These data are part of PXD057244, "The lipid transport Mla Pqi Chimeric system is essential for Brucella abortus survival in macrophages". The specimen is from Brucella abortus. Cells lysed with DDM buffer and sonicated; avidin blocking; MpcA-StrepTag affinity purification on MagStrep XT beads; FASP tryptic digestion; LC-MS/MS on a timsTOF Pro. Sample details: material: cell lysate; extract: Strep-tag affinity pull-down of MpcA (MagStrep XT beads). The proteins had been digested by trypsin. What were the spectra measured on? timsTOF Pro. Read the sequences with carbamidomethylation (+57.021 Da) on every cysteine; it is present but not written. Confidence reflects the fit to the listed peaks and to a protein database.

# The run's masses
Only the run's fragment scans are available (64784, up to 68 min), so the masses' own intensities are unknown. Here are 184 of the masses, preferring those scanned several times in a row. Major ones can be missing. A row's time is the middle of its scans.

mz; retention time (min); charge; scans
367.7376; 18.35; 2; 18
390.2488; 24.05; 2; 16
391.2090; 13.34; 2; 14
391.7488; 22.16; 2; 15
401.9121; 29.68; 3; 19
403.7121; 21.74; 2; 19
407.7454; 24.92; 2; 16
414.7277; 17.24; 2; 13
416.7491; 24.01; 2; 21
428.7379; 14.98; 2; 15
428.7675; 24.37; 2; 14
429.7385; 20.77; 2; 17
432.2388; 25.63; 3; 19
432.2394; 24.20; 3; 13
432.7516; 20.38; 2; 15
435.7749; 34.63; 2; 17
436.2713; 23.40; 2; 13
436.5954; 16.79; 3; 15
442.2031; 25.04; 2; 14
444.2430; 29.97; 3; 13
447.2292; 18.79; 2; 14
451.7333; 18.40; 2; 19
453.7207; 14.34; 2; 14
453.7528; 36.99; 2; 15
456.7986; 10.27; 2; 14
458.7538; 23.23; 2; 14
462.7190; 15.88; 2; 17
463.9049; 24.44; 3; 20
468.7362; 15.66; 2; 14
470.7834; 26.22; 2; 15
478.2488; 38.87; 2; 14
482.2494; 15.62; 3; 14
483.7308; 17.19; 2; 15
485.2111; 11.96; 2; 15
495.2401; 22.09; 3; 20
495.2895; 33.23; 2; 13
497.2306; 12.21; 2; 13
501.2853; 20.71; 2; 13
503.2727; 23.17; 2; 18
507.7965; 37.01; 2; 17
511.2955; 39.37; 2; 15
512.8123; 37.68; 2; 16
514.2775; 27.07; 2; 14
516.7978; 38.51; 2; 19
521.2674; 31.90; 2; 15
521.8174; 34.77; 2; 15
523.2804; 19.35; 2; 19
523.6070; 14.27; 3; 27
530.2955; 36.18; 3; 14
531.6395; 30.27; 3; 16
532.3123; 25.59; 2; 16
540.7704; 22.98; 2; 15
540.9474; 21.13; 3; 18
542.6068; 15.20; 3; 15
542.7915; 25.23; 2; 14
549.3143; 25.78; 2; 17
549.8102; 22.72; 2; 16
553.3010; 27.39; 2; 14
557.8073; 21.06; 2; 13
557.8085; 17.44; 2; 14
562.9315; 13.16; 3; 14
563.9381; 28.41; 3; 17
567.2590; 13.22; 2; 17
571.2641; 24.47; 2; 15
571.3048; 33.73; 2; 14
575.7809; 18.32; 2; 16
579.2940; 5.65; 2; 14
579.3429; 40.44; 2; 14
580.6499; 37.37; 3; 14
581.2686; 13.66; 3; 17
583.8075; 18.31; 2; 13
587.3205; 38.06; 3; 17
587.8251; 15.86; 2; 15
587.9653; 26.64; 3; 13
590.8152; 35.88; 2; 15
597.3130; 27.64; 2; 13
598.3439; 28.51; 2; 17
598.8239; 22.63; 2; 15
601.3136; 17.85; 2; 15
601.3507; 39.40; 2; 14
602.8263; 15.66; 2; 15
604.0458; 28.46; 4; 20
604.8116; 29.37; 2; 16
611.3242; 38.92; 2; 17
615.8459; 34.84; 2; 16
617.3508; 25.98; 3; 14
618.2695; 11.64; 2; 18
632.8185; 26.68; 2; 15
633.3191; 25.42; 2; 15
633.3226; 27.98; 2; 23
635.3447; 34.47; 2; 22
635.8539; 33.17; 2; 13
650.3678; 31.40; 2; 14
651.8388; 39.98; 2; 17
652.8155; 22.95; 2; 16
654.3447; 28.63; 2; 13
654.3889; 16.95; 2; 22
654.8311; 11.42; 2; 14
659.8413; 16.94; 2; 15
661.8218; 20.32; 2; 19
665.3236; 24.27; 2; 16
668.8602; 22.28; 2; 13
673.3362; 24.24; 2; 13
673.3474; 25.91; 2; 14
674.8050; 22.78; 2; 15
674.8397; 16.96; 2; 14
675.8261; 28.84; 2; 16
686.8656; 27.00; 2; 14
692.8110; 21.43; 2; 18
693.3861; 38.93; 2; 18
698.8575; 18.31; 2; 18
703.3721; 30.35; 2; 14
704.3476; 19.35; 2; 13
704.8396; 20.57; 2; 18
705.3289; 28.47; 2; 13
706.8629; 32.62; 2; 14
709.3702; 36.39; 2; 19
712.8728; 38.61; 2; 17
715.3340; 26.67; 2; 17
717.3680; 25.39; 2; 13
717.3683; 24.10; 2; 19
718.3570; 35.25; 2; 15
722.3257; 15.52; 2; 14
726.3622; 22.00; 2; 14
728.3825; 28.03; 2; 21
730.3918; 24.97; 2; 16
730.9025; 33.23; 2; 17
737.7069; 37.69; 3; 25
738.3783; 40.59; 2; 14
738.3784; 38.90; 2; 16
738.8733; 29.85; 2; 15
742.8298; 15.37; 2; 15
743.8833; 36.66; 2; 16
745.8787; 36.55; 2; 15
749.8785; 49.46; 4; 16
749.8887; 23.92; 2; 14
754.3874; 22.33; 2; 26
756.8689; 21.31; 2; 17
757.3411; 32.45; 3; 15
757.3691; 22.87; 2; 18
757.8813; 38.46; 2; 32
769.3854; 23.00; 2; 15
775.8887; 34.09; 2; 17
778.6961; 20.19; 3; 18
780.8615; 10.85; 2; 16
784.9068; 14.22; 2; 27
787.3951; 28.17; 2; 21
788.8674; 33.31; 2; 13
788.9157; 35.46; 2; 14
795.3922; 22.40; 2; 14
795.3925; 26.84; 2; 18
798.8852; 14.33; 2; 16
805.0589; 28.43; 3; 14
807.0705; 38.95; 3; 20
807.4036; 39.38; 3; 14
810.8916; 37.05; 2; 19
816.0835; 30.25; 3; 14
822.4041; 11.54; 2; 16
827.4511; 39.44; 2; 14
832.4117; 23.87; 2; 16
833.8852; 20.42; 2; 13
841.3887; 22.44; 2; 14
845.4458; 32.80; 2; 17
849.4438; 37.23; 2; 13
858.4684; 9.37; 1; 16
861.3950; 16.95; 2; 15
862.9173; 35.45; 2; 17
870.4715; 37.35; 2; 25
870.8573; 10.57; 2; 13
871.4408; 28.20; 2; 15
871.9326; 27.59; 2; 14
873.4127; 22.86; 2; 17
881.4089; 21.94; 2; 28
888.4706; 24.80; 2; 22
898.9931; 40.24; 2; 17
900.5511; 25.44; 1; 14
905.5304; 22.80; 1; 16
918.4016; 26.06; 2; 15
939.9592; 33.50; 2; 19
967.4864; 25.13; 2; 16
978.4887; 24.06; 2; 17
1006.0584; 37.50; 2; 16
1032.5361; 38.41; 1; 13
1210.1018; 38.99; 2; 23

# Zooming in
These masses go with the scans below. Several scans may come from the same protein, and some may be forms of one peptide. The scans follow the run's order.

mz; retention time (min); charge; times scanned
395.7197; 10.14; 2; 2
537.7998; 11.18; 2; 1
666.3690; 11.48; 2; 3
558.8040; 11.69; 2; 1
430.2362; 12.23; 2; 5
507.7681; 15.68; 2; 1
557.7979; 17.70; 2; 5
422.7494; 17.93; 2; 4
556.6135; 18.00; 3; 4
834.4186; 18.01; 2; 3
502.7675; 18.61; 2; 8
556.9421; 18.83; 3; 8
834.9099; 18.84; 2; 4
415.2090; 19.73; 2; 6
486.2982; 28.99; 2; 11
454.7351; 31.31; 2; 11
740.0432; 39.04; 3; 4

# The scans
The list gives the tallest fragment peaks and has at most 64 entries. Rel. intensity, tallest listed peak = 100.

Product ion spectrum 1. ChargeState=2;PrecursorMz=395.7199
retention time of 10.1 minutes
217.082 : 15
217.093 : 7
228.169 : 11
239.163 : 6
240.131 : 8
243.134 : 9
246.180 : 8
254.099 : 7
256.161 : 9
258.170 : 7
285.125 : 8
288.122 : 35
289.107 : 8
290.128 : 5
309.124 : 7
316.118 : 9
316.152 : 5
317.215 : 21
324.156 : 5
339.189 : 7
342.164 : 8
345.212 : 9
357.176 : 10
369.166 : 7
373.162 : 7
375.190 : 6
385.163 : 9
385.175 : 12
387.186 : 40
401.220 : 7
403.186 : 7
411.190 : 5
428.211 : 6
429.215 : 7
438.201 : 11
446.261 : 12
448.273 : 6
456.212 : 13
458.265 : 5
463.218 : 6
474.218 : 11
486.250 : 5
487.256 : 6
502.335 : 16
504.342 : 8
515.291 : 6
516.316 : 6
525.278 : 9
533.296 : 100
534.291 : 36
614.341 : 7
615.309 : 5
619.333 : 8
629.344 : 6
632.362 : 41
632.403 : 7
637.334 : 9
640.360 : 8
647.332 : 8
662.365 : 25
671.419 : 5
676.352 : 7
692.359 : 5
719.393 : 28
Assignments:
ion	m/z
y2 +VK	246.180
y3 +A	317.215
y4 +E	446.261
y5 +S	533.296
y6 +V	632.362
y7 +S	719.393
b5	474.218
y2-18	228.169
y5-18	515.291
y6-18	614.341
b3-18	240.131
b5-18	456.212
internal-VSE	316.152
internal-VSEA	387.186
Putative peptide: ASVSEAVK, 99%
Protein: ATP synthase subunit b (atpF, Q57EX8)

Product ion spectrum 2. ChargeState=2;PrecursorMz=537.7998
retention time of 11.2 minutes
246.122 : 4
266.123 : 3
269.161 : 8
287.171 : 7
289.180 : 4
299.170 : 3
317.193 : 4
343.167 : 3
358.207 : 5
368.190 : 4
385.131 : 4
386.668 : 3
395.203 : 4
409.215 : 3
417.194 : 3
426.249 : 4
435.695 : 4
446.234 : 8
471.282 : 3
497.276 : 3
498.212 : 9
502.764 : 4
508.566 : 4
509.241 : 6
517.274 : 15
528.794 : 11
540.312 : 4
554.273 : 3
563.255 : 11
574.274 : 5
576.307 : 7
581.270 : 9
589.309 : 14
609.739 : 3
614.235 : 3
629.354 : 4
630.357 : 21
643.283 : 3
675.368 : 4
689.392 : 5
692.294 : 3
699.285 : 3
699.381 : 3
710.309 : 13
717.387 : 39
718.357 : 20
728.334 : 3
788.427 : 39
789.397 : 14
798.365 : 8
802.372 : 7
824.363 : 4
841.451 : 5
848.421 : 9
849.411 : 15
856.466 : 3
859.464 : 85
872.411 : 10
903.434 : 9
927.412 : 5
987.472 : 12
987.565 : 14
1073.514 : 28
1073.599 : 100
Assignments:
ion	m/z
y3 +AAR	317.193
y4 +E	446.234
y5 +A	517.274
y6 +I	630.357
y7 +S	717.387
y8 +A	788.427
y9 +A	859.464
y10 +K	987.565
b3 +SKA	287.171
b4 +A	358.207
b7 +SIA	629.354
y7-18	699.381
y9-18	841.451
b3-18	269.161
b6-18	540.312
prec-18^2	528.794
Putative peptide: SKAASIAEAAR, 99%
Protein: ATP synthase subunit b (atpF, Q57EX8)
Looks chimeric with: AHGDLSENAEYHAAK (3+), giving b3 266.123, y4 426.249, b6 581.270, y5 589.309, b7 710.309, y8 903.434

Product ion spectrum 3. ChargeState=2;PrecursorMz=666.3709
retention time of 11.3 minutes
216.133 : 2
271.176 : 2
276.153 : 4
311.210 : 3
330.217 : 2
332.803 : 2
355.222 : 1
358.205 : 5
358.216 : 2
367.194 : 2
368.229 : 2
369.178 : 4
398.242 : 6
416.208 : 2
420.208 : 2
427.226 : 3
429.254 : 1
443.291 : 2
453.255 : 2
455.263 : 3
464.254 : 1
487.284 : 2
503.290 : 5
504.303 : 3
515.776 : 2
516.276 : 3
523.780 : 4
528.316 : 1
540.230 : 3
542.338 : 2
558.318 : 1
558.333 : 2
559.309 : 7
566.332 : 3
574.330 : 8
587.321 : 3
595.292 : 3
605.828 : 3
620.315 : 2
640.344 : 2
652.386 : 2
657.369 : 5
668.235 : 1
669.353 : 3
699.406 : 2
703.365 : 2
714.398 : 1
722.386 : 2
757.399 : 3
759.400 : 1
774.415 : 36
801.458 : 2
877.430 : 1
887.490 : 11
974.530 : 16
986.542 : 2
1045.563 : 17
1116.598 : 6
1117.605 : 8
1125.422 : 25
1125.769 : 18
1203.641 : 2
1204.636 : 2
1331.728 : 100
Against scan 2, the neutral mass is about 257.14 Da heavier. Recurring here: that scan's b4. Shifted by that mass: scan 2's y3 to 574.330 (y5 here), y4 to 703.365 (y6 here), y5 to 774.415 (y7 here), y6 to 887.490 (y8 here), y7 to 974.530 (y9 here).
Assignments:
ion	m/z
y2 +EK	276.153
y4 +AR	503.290
y5 +A	574.330
y6 +E	703.365
y7 +A	774.415
y8 +I	887.490
y9 +S	974.530
y10 +A	1045.563
y11 +A	1116.598
b2 +SK	216.133
b4 +AA	358.205
b6 +SI	558.318
y7-17	757.399
b5-18	427.226
prec-18^2	657.369
prec	1331.728
internal-KAA	271.176
y11+i	1117.605
Putative peptide: SKAASIAEAAREK, 99%
Protein: ATP synthase subunit b (atpF, Q57EX8)

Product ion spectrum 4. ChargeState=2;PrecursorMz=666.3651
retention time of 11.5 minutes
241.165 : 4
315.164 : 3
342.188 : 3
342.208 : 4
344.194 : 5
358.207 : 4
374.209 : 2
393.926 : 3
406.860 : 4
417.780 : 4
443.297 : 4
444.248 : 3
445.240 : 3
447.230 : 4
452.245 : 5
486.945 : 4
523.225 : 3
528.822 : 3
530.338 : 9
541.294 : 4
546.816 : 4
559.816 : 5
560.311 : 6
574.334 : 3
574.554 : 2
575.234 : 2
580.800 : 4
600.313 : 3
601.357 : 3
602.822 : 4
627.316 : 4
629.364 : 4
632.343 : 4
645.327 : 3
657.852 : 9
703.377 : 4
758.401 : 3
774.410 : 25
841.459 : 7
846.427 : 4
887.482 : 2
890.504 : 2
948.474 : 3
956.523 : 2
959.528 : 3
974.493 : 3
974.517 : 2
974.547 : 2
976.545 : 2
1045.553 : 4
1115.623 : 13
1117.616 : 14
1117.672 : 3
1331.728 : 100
Same precursor as scan 3 and at about the same time. Shared peaks include scan 3's b4, y5, y6, y7, y8, y9 and y10.
Assignments:
ion	m/z
y5	574.334
y6 +E	703.377
y7 +A	774.410
y8 +I	887.482
y8^2	444.248
y9 +S	974.517
y10 +A	1045.553
b4	358.207
b5 +S	445.240
b7 +IA	629.364
b8 +E	758.401
y9-18	956.523
b6-17	541.294
prec-17^2	657.852
prec	1331.728
Putative peptide: SKAASIAEAAREK, 99%
Protein: ATP synthase subunit b (atpF, Q57EX8)

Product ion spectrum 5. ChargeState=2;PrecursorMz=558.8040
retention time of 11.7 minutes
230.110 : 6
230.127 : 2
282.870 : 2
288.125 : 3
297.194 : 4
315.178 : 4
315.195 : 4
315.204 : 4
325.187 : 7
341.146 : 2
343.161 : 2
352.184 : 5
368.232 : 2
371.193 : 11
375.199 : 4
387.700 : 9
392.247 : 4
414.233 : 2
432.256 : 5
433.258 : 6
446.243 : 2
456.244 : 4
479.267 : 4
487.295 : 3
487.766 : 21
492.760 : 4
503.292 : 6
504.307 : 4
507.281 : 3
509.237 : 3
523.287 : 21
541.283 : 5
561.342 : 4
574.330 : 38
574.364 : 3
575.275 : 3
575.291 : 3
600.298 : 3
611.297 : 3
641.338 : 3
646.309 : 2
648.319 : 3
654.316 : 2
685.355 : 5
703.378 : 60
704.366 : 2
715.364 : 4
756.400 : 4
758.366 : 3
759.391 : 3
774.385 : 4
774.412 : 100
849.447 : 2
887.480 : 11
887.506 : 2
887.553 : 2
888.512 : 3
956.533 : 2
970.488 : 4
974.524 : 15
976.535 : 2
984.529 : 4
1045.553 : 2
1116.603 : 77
Against scan 4, the neutral mass is about 215.12 Da lighter. Recurring here: scan 4's y5, y6, y7, y9 and y10. Shifted by that mass: that scan's b5 to 230.110 (b3 here), b7 to 414.233 (b5 here).
Assignments:
ion	m/z
y3 +REK	432.256
y4 +A	503.292
y5 +A	574.330
y6 +E	703.378
y6^2	352.184
y7 +A	774.412
y8 +I	887.506
y9 +S	974.524
y9^2	487.766
y10 +A	1045.553
y10^2	523.287
b3 +AAS	230.110
b5 +IA	414.233
b8 +EAA	685.355
b10 +RE	970.488
y7-18	756.400
y9-18	956.533
b4-18	325.187
prec	1116.603
internal-AEAA	343.161
Putative peptide: AASIAEAAREK, 99%
Protein: ATP synthase subunit b (atpF, Q57EX8)

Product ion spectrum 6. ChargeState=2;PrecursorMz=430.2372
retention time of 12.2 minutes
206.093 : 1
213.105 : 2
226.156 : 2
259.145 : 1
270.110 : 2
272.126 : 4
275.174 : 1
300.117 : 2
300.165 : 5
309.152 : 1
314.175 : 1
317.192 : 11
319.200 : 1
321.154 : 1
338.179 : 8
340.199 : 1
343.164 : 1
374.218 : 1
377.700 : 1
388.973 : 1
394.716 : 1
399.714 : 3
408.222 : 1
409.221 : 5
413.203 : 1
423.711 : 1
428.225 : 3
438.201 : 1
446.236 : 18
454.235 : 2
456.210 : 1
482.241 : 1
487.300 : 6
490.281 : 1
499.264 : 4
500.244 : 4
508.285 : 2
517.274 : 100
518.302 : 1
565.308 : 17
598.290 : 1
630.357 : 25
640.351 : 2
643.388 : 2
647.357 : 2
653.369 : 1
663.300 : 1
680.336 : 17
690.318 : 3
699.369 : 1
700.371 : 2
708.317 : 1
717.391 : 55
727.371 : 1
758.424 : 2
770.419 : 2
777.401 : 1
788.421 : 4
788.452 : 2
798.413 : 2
Relative to scan 2, the neutral mass is about 215.13 Da lighter. Shared peaks include that scan's y3, y4, y5, y6, y7 and y8.
Assignments:
ion	m/z
y3 +AAR	317.192
y4 +E	446.236
y5 +A	517.274
y5^2	259.145
y6 +I	630.357
y7 +S	717.391
y8 +A	788.421
y8^2	394.716
y3-17	300.165
y4-18	428.225
y5-18	499.264
y5-17	500.244
y7-18	699.369
y7-17	700.371
y8-18	770.419
internal-AEA	272.126
internal-AEAA	343.164
Putative peptide: AASIAEAAR, 99%
Protein: ATP synthase subunit b (atpF, Q57EX8)

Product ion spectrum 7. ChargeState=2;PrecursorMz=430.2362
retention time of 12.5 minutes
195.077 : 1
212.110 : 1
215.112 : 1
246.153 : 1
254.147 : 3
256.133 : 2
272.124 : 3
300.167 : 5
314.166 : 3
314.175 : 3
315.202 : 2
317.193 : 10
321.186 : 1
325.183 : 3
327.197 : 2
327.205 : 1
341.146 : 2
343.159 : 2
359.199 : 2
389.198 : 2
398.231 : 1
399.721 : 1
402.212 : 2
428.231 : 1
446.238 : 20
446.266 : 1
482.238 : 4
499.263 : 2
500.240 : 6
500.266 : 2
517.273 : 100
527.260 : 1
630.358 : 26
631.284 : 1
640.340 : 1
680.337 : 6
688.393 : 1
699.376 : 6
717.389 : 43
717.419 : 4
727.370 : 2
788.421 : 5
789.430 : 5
The same precursor as scan 6 and at about the same time. The peaks in common include that scan's y3, y4, y5, y6, y7 and y8.
Assignments:
ion	m/z
y2 +AR	246.153
y3 +A	317.193
y4 +E	446.238
y5 +A	517.273
y6 +I	630.358
y7 +S	717.389
y7^2	359.199
y8 +A	788.421
y3-17	300.167
y4-18	428.231
y4-17^2	215.112
y5-18	499.263
y5-17	500.240
y7-18	699.376
b4-18	325.183
internal-AEA	272.124
internal-AEAA	343.159
y8+i	789.430
Putative peptide: AASIAEAAR, 99%
Protein: ATP synthase subunit b (atpF, Q57EX8)

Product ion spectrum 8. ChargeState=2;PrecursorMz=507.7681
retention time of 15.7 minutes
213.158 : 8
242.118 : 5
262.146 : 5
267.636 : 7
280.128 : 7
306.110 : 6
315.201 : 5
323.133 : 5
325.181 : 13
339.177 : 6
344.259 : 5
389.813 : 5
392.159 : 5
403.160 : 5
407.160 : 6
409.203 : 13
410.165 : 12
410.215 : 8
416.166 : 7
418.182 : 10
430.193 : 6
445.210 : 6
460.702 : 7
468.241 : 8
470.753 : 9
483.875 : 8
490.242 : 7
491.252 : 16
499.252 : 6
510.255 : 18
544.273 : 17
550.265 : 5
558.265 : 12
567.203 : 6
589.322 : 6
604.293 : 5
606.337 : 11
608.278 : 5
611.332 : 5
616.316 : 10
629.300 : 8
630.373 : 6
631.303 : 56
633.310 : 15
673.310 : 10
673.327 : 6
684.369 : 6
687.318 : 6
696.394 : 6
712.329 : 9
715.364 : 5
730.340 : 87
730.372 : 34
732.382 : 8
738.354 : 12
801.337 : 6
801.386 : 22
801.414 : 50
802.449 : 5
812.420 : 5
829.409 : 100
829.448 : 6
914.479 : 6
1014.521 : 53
Assignments:
ion	m/z
y3 +FDK	409.203
y4 +T	510.255
y6 +GY	730.340
y7 +V	829.409
y6-18	712.329
prec-17^2	499.252
prec	1014.521
Putative peptide: GKVGYTFDK, 99%
Protein: Hypothetical membrane protein (BruAb1_1285, F8WJS4)
Looks chimeric with: VIAVSNDKPA (2+), giving b2 213.158, y3 315.201, y5 544.273, y6 631.303, y7 730.372, y8 801.414

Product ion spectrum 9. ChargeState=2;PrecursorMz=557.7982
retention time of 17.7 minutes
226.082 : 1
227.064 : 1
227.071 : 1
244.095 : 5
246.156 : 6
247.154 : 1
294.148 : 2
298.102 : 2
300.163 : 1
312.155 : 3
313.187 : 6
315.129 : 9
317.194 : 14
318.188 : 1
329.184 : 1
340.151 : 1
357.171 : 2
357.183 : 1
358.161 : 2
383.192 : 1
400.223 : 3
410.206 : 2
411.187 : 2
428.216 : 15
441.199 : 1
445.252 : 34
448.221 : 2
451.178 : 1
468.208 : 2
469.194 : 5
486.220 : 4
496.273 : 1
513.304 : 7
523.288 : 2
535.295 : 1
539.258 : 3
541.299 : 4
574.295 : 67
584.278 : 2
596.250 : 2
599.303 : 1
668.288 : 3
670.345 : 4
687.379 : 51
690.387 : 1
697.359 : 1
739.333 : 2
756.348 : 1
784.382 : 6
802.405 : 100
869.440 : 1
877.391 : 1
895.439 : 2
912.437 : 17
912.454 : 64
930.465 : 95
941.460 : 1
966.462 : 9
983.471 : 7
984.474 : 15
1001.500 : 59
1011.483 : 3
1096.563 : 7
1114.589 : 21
Assignments:
ion	m/z
y2 +AR	246.156
y3 +A	317.194
y4 +Q	445.252
y5 +E	574.295
y6 +L	687.379
y7 +D	802.405
y8 +Q	930.465
y9 +A	1001.500
b3 +IAQ	313.187
b4 +D	428.216
b5 +L	541.299
b6 +E	670.345
b8 +QA	869.440
y8-18	912.454
y9-17	984.474
b4-18	410.206
b4-17	411.187
b5-18	523.288
a5	513.304
prec	1114.589
internal-QD	244.095
internal-AQD	315.129
internal-DLE-18	340.151
internal-DLE	358.161
internal-QDLE	486.220
Putative peptide: IAQDLEQAAR, 99%
Protein: ATP synthase subunit b (atpF, Q57EX8)

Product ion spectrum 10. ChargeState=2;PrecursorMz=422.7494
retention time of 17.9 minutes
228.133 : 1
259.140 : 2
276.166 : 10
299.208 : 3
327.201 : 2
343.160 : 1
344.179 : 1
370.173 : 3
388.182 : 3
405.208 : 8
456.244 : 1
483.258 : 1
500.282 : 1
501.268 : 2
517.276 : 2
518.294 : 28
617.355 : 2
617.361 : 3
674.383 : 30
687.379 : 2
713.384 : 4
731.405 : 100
Assignments:
ion	m/z
y2 +TR	276.166
y3 +E	405.208
y4 +I	518.294
y5 +V	617.361
y6 +G	674.383
y7 +G	731.405
b3 +IGG	228.133
b4 +V	327.201
y2-17	259.140
y3-17	388.182
y4-18	500.282
y4-17	501.268
y7-18	713.384
a4	299.208
internal-IET	344.179
Putative peptide: IGGVIETR, 99%
Protein: ATP synthase subunit b (atpF, Q57EX8)

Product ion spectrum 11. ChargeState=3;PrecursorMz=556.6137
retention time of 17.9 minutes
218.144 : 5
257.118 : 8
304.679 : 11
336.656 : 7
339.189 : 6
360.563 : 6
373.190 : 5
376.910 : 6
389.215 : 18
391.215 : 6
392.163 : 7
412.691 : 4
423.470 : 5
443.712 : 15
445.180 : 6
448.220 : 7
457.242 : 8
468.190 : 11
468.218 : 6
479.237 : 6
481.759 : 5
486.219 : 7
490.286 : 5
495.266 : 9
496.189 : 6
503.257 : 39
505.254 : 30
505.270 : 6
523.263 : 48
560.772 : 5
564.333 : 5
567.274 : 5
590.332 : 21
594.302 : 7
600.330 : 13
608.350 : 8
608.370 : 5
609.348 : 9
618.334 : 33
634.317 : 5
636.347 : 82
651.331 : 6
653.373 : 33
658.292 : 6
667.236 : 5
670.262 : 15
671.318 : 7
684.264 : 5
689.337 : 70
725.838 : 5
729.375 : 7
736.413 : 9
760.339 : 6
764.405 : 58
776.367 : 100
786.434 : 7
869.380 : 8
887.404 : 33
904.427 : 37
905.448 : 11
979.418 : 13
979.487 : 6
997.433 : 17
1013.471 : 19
Assignments:
ion	m/z
y4	389.215
y5 +N	503.257
y6 +W	689.337
y7 +S	776.367
y8 +Q	904.427
b6	523.263
b7 +L	636.347
b8 +Q	764.405
b10 +QS	979.487
b14^2	725.838
y6-17^2	336.656
y8-17	887.404
y8-18^2	443.712
b6-18	505.254
b7-18	618.334
a6	495.266
a7	608.350
a8	736.413
internal-SWNG	445.180
internal-LQQS	457.242
Putative peptide: IGHGGTLQQSWNGNAK, 99%
Protein: Hypothetical membrane protein (BruAb1_1285, F8WJS4)

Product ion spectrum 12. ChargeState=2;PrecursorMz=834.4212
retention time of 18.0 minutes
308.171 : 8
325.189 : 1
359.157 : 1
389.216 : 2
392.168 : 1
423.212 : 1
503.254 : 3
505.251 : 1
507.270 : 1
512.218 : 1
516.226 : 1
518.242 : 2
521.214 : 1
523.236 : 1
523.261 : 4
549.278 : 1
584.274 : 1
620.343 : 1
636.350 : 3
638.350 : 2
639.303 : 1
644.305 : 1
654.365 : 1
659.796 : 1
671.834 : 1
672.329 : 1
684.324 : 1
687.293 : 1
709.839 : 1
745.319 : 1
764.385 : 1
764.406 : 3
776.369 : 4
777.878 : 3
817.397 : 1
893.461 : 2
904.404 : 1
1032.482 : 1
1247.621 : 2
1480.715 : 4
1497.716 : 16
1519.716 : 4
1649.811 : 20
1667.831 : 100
The same neutral mass as scan 11, in a different charge state and at about the same time. Shared peaks include that scan's b6, b7, b8, y4, y5 and y7.
Assignments:
ion	m/z
y4	389.216
y5 +N	503.254
y7 +SW	776.369
y9 +QQ	1032.482
y14	1497.716
y15^2 +G	777.878
b3 +IGH	308.171
b6 +GGT	523.261
b7 +L	636.350
b8 +Q	764.406
y13-18^2	671.834
y13-17^2	672.329
y14-17	1480.715
b6-18	505.251
prec	1667.831
Putative peptide: IGHGGTLQQSWNGNAK, 99%
Protein: Hypothetical membrane protein (BruAb1_1285, F8WJS4)

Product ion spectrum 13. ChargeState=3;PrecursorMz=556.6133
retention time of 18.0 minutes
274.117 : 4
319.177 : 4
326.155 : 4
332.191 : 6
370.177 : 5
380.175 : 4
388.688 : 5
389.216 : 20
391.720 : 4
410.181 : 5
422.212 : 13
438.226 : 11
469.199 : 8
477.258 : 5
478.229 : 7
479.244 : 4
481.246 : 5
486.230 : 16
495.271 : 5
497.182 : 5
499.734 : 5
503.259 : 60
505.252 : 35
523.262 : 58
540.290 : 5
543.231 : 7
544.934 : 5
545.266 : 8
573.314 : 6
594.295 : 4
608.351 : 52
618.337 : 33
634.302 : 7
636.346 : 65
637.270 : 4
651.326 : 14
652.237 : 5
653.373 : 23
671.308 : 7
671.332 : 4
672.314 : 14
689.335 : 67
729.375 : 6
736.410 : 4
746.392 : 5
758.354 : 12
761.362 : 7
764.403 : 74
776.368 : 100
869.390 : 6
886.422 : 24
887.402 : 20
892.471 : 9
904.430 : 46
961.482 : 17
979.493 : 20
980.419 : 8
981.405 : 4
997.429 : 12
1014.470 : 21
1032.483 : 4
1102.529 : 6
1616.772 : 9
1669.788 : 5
Same precursor as scan 11 and at about the same time. Shared peaks include scan 11's b7, b8, b10, y4, y5, y6, y7 and y8.
Assignments:
ion	m/z
y3 +NAK	332.191
y4 +G	389.216
y5 +N	503.259
y6 +W	689.335
y7 +S	776.368
y7^2	388.688
y8 +Q	904.430
y9 +Q	1032.483
b5	422.212
b6 +T	523.262
b7 +L	636.346
b8 +Q	764.403
b9 +Q	892.471
b10 +S	979.493
b15^2	761.362
y5-17	486.230
y6-17	672.314
y7-18	758.354
y7-17^2	380.175
y8-18	886.422
y8-17	887.402
y9-18	1014.470
b6-18	505.252
b7-18	618.337
b8-18	746.392
b9-17^2	438.226
b10-18	961.482
b10-18^2	481.246
a6	495.271
a7	608.351
a8	736.410
internal-SW	274.117
Putative peptide: IGHGGTLQQSWNGNAK, 99%
Protein: Hypothetical membrane protein (BruAb1_1285, F8WJS4)

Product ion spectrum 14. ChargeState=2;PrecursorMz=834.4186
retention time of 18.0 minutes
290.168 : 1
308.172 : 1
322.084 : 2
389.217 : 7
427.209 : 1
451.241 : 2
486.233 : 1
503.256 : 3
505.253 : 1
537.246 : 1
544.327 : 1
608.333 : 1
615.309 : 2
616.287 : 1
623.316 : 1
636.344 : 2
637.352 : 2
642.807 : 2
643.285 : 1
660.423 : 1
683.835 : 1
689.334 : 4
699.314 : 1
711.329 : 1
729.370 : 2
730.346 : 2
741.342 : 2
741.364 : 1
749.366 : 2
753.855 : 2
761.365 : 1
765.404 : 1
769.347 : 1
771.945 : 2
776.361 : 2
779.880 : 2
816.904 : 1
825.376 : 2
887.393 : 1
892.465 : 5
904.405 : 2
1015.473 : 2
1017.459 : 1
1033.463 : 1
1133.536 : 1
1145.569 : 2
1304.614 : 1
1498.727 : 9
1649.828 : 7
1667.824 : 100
The same neutral mass as scan 11, in a different charge state and at about the same time. The peaks in common include scan 11's b7, y4, y5, y6 and y7.
Assignments:
ion	m/z
y4	389.217
y5 +N	503.256
y6 +W	689.334
y7 +S	776.361
y10 +LQQ	1145.569
y14^2	749.366
b3 +IGH	308.172
b7	636.344
b9 +QQ	892.465
b15^2	761.365
y5-17	486.233
y8-17	887.393
y9-17	1015.473
y11-17^2	615.309
y15-17^2	769.347
b6-18	505.253
prec	1667.824
Putative peptide: IGHGGTLQQSWNGNAK, 99%
Protein: Hypothetical membrane protein (BruAb1_1285, F8WJS4)

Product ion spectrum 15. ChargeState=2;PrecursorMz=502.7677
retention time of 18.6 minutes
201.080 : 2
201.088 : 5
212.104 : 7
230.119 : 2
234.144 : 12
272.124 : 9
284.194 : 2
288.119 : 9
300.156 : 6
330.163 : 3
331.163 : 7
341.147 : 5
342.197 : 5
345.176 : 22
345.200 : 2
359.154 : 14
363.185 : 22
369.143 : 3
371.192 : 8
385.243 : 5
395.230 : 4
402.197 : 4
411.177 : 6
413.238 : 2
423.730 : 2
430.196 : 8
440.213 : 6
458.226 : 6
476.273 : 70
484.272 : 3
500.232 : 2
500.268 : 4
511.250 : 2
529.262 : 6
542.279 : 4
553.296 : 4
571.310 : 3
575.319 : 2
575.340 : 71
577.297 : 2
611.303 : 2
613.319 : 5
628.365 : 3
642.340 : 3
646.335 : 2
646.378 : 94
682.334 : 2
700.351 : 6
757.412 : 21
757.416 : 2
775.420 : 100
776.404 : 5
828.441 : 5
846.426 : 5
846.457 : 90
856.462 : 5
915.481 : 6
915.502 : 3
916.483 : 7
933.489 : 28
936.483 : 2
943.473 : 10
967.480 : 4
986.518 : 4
Assignments:
ion	m/z
y2 +SK	234.144
y3 +E	363.185
y4 +L	476.273
y5 +V	575.340
y6 +A	646.378
y7 +E	775.420
y8 +A	846.457
y8^2	423.730
y9 +S	933.489
b4	359.154
b5 +A	430.196
b6 +V	529.262
b7 +L	642.340
y3-18	345.176
y6-18	628.365
y7-18	757.412
y8-18	828.441
y9-18	915.481
b3-18	212.104
b4-18	341.147
b6-18	511.250
a4	331.163
a5	402.197
internal-AE	201.088
internal-AEA	272.124
internal-SAE	288.119
internal-EAV	300.156
internal-AEAV	371.192
internal-EAVL	413.238
Putative peptide: ASAEAVLESK, 99%
Protein: ATP synthase subunit b (atpF, Q57EX8)

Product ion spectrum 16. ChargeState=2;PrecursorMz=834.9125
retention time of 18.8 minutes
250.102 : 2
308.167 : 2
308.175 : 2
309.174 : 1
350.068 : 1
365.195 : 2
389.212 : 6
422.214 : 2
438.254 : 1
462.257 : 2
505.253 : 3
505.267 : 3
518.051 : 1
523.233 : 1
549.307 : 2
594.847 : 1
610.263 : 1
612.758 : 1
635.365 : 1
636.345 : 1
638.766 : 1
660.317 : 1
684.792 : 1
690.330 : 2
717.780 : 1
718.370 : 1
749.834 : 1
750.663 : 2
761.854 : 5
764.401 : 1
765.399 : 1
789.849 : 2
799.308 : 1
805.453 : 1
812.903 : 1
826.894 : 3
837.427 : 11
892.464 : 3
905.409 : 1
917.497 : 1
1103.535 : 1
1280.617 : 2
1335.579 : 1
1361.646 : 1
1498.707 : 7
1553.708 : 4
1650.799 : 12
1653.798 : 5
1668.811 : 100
Relative to scan 12, this peptide measures about 0.98 Da heavier. Recurring here: that scan's b3, b7, b8 and y4. Moved by the same mass: that scan's y14 to 1498.707.
Assignments:
ion	m/z
y4	389.212
y6 +WN[Deamidated]	690.330
y8 +QS	905.409
y13	1361.646
y14 +H	1498.707
b3 +IGH	308.175
b4 +G	365.195
b5 +G	422.214
b7 +TL	636.345
b8 +Q	764.401
b9 +Q	892.464
b12 +SWN[Deamidated]	1280.617
b15^2 +GNA	761.854
b6-18	505.253
b13-18^2	660.317
prec	1668.811
Putative peptide: IGHGGTLQQSWN[Deamidated]GNAK, 98%
Protein: Hypothetical membrane protein (BruAb1_1285, F8WJS4)

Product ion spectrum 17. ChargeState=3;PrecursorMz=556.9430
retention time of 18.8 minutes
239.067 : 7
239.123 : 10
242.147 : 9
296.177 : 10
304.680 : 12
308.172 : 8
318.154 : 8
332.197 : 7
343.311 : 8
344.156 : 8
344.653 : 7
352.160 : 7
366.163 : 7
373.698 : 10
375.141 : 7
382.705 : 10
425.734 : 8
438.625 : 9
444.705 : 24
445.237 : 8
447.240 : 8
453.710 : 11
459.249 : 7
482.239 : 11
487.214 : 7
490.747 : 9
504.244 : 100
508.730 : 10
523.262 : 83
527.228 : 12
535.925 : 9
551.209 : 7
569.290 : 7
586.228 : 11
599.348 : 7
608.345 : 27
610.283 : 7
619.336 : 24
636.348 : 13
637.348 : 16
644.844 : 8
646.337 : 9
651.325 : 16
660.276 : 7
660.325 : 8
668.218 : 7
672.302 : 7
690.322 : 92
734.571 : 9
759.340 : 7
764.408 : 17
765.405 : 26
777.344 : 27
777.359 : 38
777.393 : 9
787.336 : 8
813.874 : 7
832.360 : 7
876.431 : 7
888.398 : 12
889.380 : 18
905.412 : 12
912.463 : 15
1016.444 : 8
Same neutral mass as scan 16, at another charge and at about the same time. Shared peaks include that scan's b3, b7, b8, y6 and y8.
Assignments:
ion	m/z
y3 +NAK	332.197
y5 +N[Deamidated]G	504.244
y6 +W	690.322
y7 +S	777.359
y8 +Q	905.412
b3 +IGH	308.172
b6 +GGT	523.262
b7 +L	636.348
b8 +Q	764.408
b8^2	382.705
y5-17	487.214
y7-18	759.340
y8-17	888.398
y9-17	1016.444
y9-17^2	508.730
b8-18^2	373.698
internal-QQS	344.156
Putative peptide: IGHGGTLQQSWN[Deamidated]GNAK, 75% / IGHGGTLQQSWNGN[Deamidated]AK, 15%
The site of the modification is ambiguous.
Protein: Hypothetical membrane protein (BruAb1_1285, F8WJS4)

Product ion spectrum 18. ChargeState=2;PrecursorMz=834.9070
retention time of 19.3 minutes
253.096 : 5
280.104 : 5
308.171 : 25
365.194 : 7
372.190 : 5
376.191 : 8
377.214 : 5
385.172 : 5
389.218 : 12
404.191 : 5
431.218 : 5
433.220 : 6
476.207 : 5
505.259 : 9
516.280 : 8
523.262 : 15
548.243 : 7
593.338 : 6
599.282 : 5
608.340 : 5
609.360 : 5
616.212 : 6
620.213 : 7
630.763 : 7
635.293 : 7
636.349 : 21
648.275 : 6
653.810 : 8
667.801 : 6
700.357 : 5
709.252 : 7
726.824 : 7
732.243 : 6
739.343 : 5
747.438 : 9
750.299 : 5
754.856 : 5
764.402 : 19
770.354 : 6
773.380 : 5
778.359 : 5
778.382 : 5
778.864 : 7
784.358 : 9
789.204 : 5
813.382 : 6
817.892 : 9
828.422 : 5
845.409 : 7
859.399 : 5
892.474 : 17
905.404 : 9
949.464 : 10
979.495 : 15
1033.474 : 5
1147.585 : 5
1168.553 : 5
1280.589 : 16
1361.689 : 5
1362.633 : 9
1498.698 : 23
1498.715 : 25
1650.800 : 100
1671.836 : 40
The same precursor as scan 16. Recurring here: scan 16's b4, b7, b8, b9, b12, y4, y8 and y14.
Assignments:
ion	m/z
y4	389.218
y8	905.404
y9 +Q	1033.474
y14	1498.698
y15^2 +G	778.359
b3 +IGH	308.171
b4 +G	365.194
b6 +GT	523.262
b7 +L	636.349
b8 +Q	764.402
b9 +Q	892.474
b10 +S	979.495
b12 +WN[Deamidated]	1280.589
y4-17	372.190
b6-18	505.259
b11-18	1147.585
y15^2+i	778.864
Putative peptide: IGHGGTLQQSWN[Deamidated]GNAK, 98%
Protein: Hypothetical membrane protein (BruAb1_1285, F8WJS4)

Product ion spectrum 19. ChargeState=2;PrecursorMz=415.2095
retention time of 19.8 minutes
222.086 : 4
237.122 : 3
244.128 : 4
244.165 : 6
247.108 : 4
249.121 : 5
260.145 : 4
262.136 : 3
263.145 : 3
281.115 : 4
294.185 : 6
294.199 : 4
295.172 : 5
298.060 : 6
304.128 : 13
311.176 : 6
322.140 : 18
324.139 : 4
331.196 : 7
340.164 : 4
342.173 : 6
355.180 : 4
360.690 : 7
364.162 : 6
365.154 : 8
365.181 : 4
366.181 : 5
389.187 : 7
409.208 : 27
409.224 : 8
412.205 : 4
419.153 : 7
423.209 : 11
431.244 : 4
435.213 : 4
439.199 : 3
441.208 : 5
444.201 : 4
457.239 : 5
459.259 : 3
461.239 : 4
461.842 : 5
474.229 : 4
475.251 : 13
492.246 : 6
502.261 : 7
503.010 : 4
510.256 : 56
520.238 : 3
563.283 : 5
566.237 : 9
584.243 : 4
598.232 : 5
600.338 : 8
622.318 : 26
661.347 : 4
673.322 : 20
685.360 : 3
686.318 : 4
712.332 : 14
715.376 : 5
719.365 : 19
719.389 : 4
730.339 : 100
Against scan 8, the neutral mass is about 185.12 Da lighter. Recurring here: that scan's y3, y4 and y6.
Assignments:
ion	m/z
y2 +DK	262.136
y3 +F	409.208
y4 +T	510.256
y5 +Y	673.322
y6 +G	730.339
y2-18	244.128
y4-18	492.246
y6-18	712.332
internal-GYT-18	304.128
internal-GYT	322.140
Putative peptide: VGYTFDK, 99%
Protein: Hypothetical membrane protein (BruAb1_1285, F8WJS4)

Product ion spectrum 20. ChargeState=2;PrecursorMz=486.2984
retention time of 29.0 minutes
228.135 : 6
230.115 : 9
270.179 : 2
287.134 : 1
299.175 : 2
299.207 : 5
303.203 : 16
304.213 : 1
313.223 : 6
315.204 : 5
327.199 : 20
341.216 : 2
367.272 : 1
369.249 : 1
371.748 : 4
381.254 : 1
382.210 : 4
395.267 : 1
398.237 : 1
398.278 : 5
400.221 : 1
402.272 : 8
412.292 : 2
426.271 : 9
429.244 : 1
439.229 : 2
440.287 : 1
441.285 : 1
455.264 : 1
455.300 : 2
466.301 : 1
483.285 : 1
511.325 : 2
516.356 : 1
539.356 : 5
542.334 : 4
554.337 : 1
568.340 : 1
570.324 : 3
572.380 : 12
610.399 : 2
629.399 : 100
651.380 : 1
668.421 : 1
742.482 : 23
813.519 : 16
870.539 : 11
Assignments:
ion	m/z
y3 +VGK	303.203
y4 +V	402.272
y6 +GI	572.380
y7 +G	629.399
y7^2	315.204
y8 +L	742.482
y8^2	371.748
y9 +A	813.519
y10 +G	870.539
b3 +TGA	230.115
b5 +LG	400.221
b7 +GI	570.324
b5-18	382.210
b6-18	439.229
b8-18	651.380
a7	542.334
internal-LGG	228.135
internal-GIV	270.179
internal-LGGI	341.216
internal-GIVV	369.249
Putative peptide: TGALGGIVVGK, 99%
Protein: Hypothetical membrane protein (BruAb1_1285, F8WJS4)

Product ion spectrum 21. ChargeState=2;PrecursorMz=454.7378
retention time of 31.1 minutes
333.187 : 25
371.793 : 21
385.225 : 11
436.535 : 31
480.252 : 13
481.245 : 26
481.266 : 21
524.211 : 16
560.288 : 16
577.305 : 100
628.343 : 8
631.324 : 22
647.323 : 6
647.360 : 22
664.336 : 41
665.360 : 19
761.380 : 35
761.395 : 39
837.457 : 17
Assignments:
ion	m/z
y3 +ASR	333.187
y4 +F	480.252
y5 +P	577.305
y6 +S	664.336
y7 +P	761.395
b6	647.323
y5-17	560.288
Putative peptide: FPSPFASR, 99%
Protein: Hypothetical membrane protein (BruAb1_1285, F8WJS4)

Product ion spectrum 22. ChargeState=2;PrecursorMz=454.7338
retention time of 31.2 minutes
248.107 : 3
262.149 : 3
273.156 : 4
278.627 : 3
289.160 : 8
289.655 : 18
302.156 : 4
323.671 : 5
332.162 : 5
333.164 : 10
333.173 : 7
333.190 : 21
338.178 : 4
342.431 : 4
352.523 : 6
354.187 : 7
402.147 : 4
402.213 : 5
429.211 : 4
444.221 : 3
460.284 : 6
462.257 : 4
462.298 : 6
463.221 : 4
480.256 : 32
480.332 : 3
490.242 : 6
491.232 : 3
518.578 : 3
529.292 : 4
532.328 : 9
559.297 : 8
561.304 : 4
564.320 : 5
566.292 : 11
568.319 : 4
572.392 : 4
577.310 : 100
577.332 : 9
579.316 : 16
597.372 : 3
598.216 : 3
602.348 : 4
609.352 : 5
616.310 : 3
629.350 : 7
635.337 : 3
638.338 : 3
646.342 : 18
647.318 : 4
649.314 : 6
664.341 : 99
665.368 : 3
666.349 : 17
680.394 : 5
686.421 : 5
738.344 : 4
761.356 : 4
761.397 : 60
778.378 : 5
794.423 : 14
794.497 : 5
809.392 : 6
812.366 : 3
Same precursor as scan 21 and at about the same time. The peaks in common include scan 21's b6, y3, y4, y5, y6 and y7.
Assignments:
ion	m/z
y2 +SR	262.149
y3 +A	333.190
y4 +F	480.256
y5 +P	577.310
y5^2	289.160
y6 +S	664.341
y7 +P	761.397
b3 +FPS	332.162
b4 +P	429.211
b6 +FA	647.318
y4-17	463.221
y5-18	559.297
y6-18	646.342
y6-18^2	323.671
Putative peptide: FPSPFASR, 99%
Protein: Hypothetical membrane protein (BruAb1_1285, F8WJS4)

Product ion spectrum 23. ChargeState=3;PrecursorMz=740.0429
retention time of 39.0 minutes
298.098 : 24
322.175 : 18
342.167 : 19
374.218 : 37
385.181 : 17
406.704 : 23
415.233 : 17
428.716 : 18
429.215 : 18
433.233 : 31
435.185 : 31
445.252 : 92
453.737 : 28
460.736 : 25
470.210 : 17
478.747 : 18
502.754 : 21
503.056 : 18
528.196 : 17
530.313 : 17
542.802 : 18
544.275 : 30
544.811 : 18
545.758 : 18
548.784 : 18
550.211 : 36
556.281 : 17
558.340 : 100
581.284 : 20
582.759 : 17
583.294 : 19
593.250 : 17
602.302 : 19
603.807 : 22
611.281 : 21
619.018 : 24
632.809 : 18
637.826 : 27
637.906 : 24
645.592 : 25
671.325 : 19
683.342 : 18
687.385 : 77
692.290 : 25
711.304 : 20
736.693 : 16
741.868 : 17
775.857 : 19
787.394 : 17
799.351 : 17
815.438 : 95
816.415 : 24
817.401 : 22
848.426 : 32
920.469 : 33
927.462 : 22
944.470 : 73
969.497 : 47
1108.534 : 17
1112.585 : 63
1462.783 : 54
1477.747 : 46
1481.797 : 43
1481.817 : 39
Assignments:
ion	m/z
y3 +QAR	374.218
y4 +A	445.252
y5 +L	558.340
y6 +E	687.385
y7 +Q	815.438
y8 +E	944.470
b6	671.325
b8^2 +NA	428.716
b9 +I	969.497
b11^2 +AA	556.281
b12^2 +Y	637.826
y8-17	927.462
y9-17^2	545.758
y10-17^2	581.284
internal-AAYE	435.185
internal-YEQE	550.211
b8^2+i	429.215
Putative peptide: LKQDADNAIAAYEQELAQAR, 99%
Protein: ATP synthase subunit b (atpF, Q57EX8)

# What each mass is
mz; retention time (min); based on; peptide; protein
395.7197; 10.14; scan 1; ASVSEAVK; atpF
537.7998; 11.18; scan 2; SKAASIAEAAR; atpF
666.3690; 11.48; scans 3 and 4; SKAASIAEAAREK; atpF
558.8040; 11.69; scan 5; AASIAEAAREK; atpF
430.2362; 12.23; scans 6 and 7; AASIAEAAR; atpF
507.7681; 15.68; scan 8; GKVGYTFDK; Hypothetical membrane protein (F8WJS4)
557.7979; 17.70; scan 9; IAQDLEQAAR; atpF
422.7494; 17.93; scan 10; IGGVIETR; atpF
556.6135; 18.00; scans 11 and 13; IGHGGTLQQSWNGNAK; Hypothetical membrane protein (F8WJS4)
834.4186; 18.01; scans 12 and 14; IGHGGTLQQSWNGNAK; Hypothetical membrane protein (F8WJS4)
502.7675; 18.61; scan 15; ASAEAVLESK; atpF
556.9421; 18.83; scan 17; IGHGGTLQQSWN[Deamidated]GNAK (site uncertain); Hypothetical membrane protein (F8WJS4)
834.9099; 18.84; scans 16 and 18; IGHGGTLQQSWN[Deamidated]GNAK; Hypothetical membrane protein (F8WJS4)
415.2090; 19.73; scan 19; VGYTFDK; Hypothetical membrane protein (F8WJS4)
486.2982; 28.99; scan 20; TGALGGIVVGK; Hypothetical membrane protein (F8WJS4)
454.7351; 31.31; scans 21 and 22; FPSPFASR; Hypothetical membrane protein (F8WJS4)
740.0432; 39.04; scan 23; LKQDADNAIAAYEQELAQAR; atpF

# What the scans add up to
- Scans 1, 2, 3, 4, 5, 6, 7, 9, 10, 15 and 23: 9 peptides of ATP synthase subunit b (atpF, Q57EX8). These scans cover residues 80-87, 91-133, 143-152 and 194-201 of its 208 residues.
- Scans 8, 11, 12, 13, 14, 16, 17, 18, 19, 20, 21 and 22: 5 peptides of Hypothetical membrane protein (BruAb1_1285, F8WJS4). These scans cover residues 62-80 and 104-128 of its 212 residues.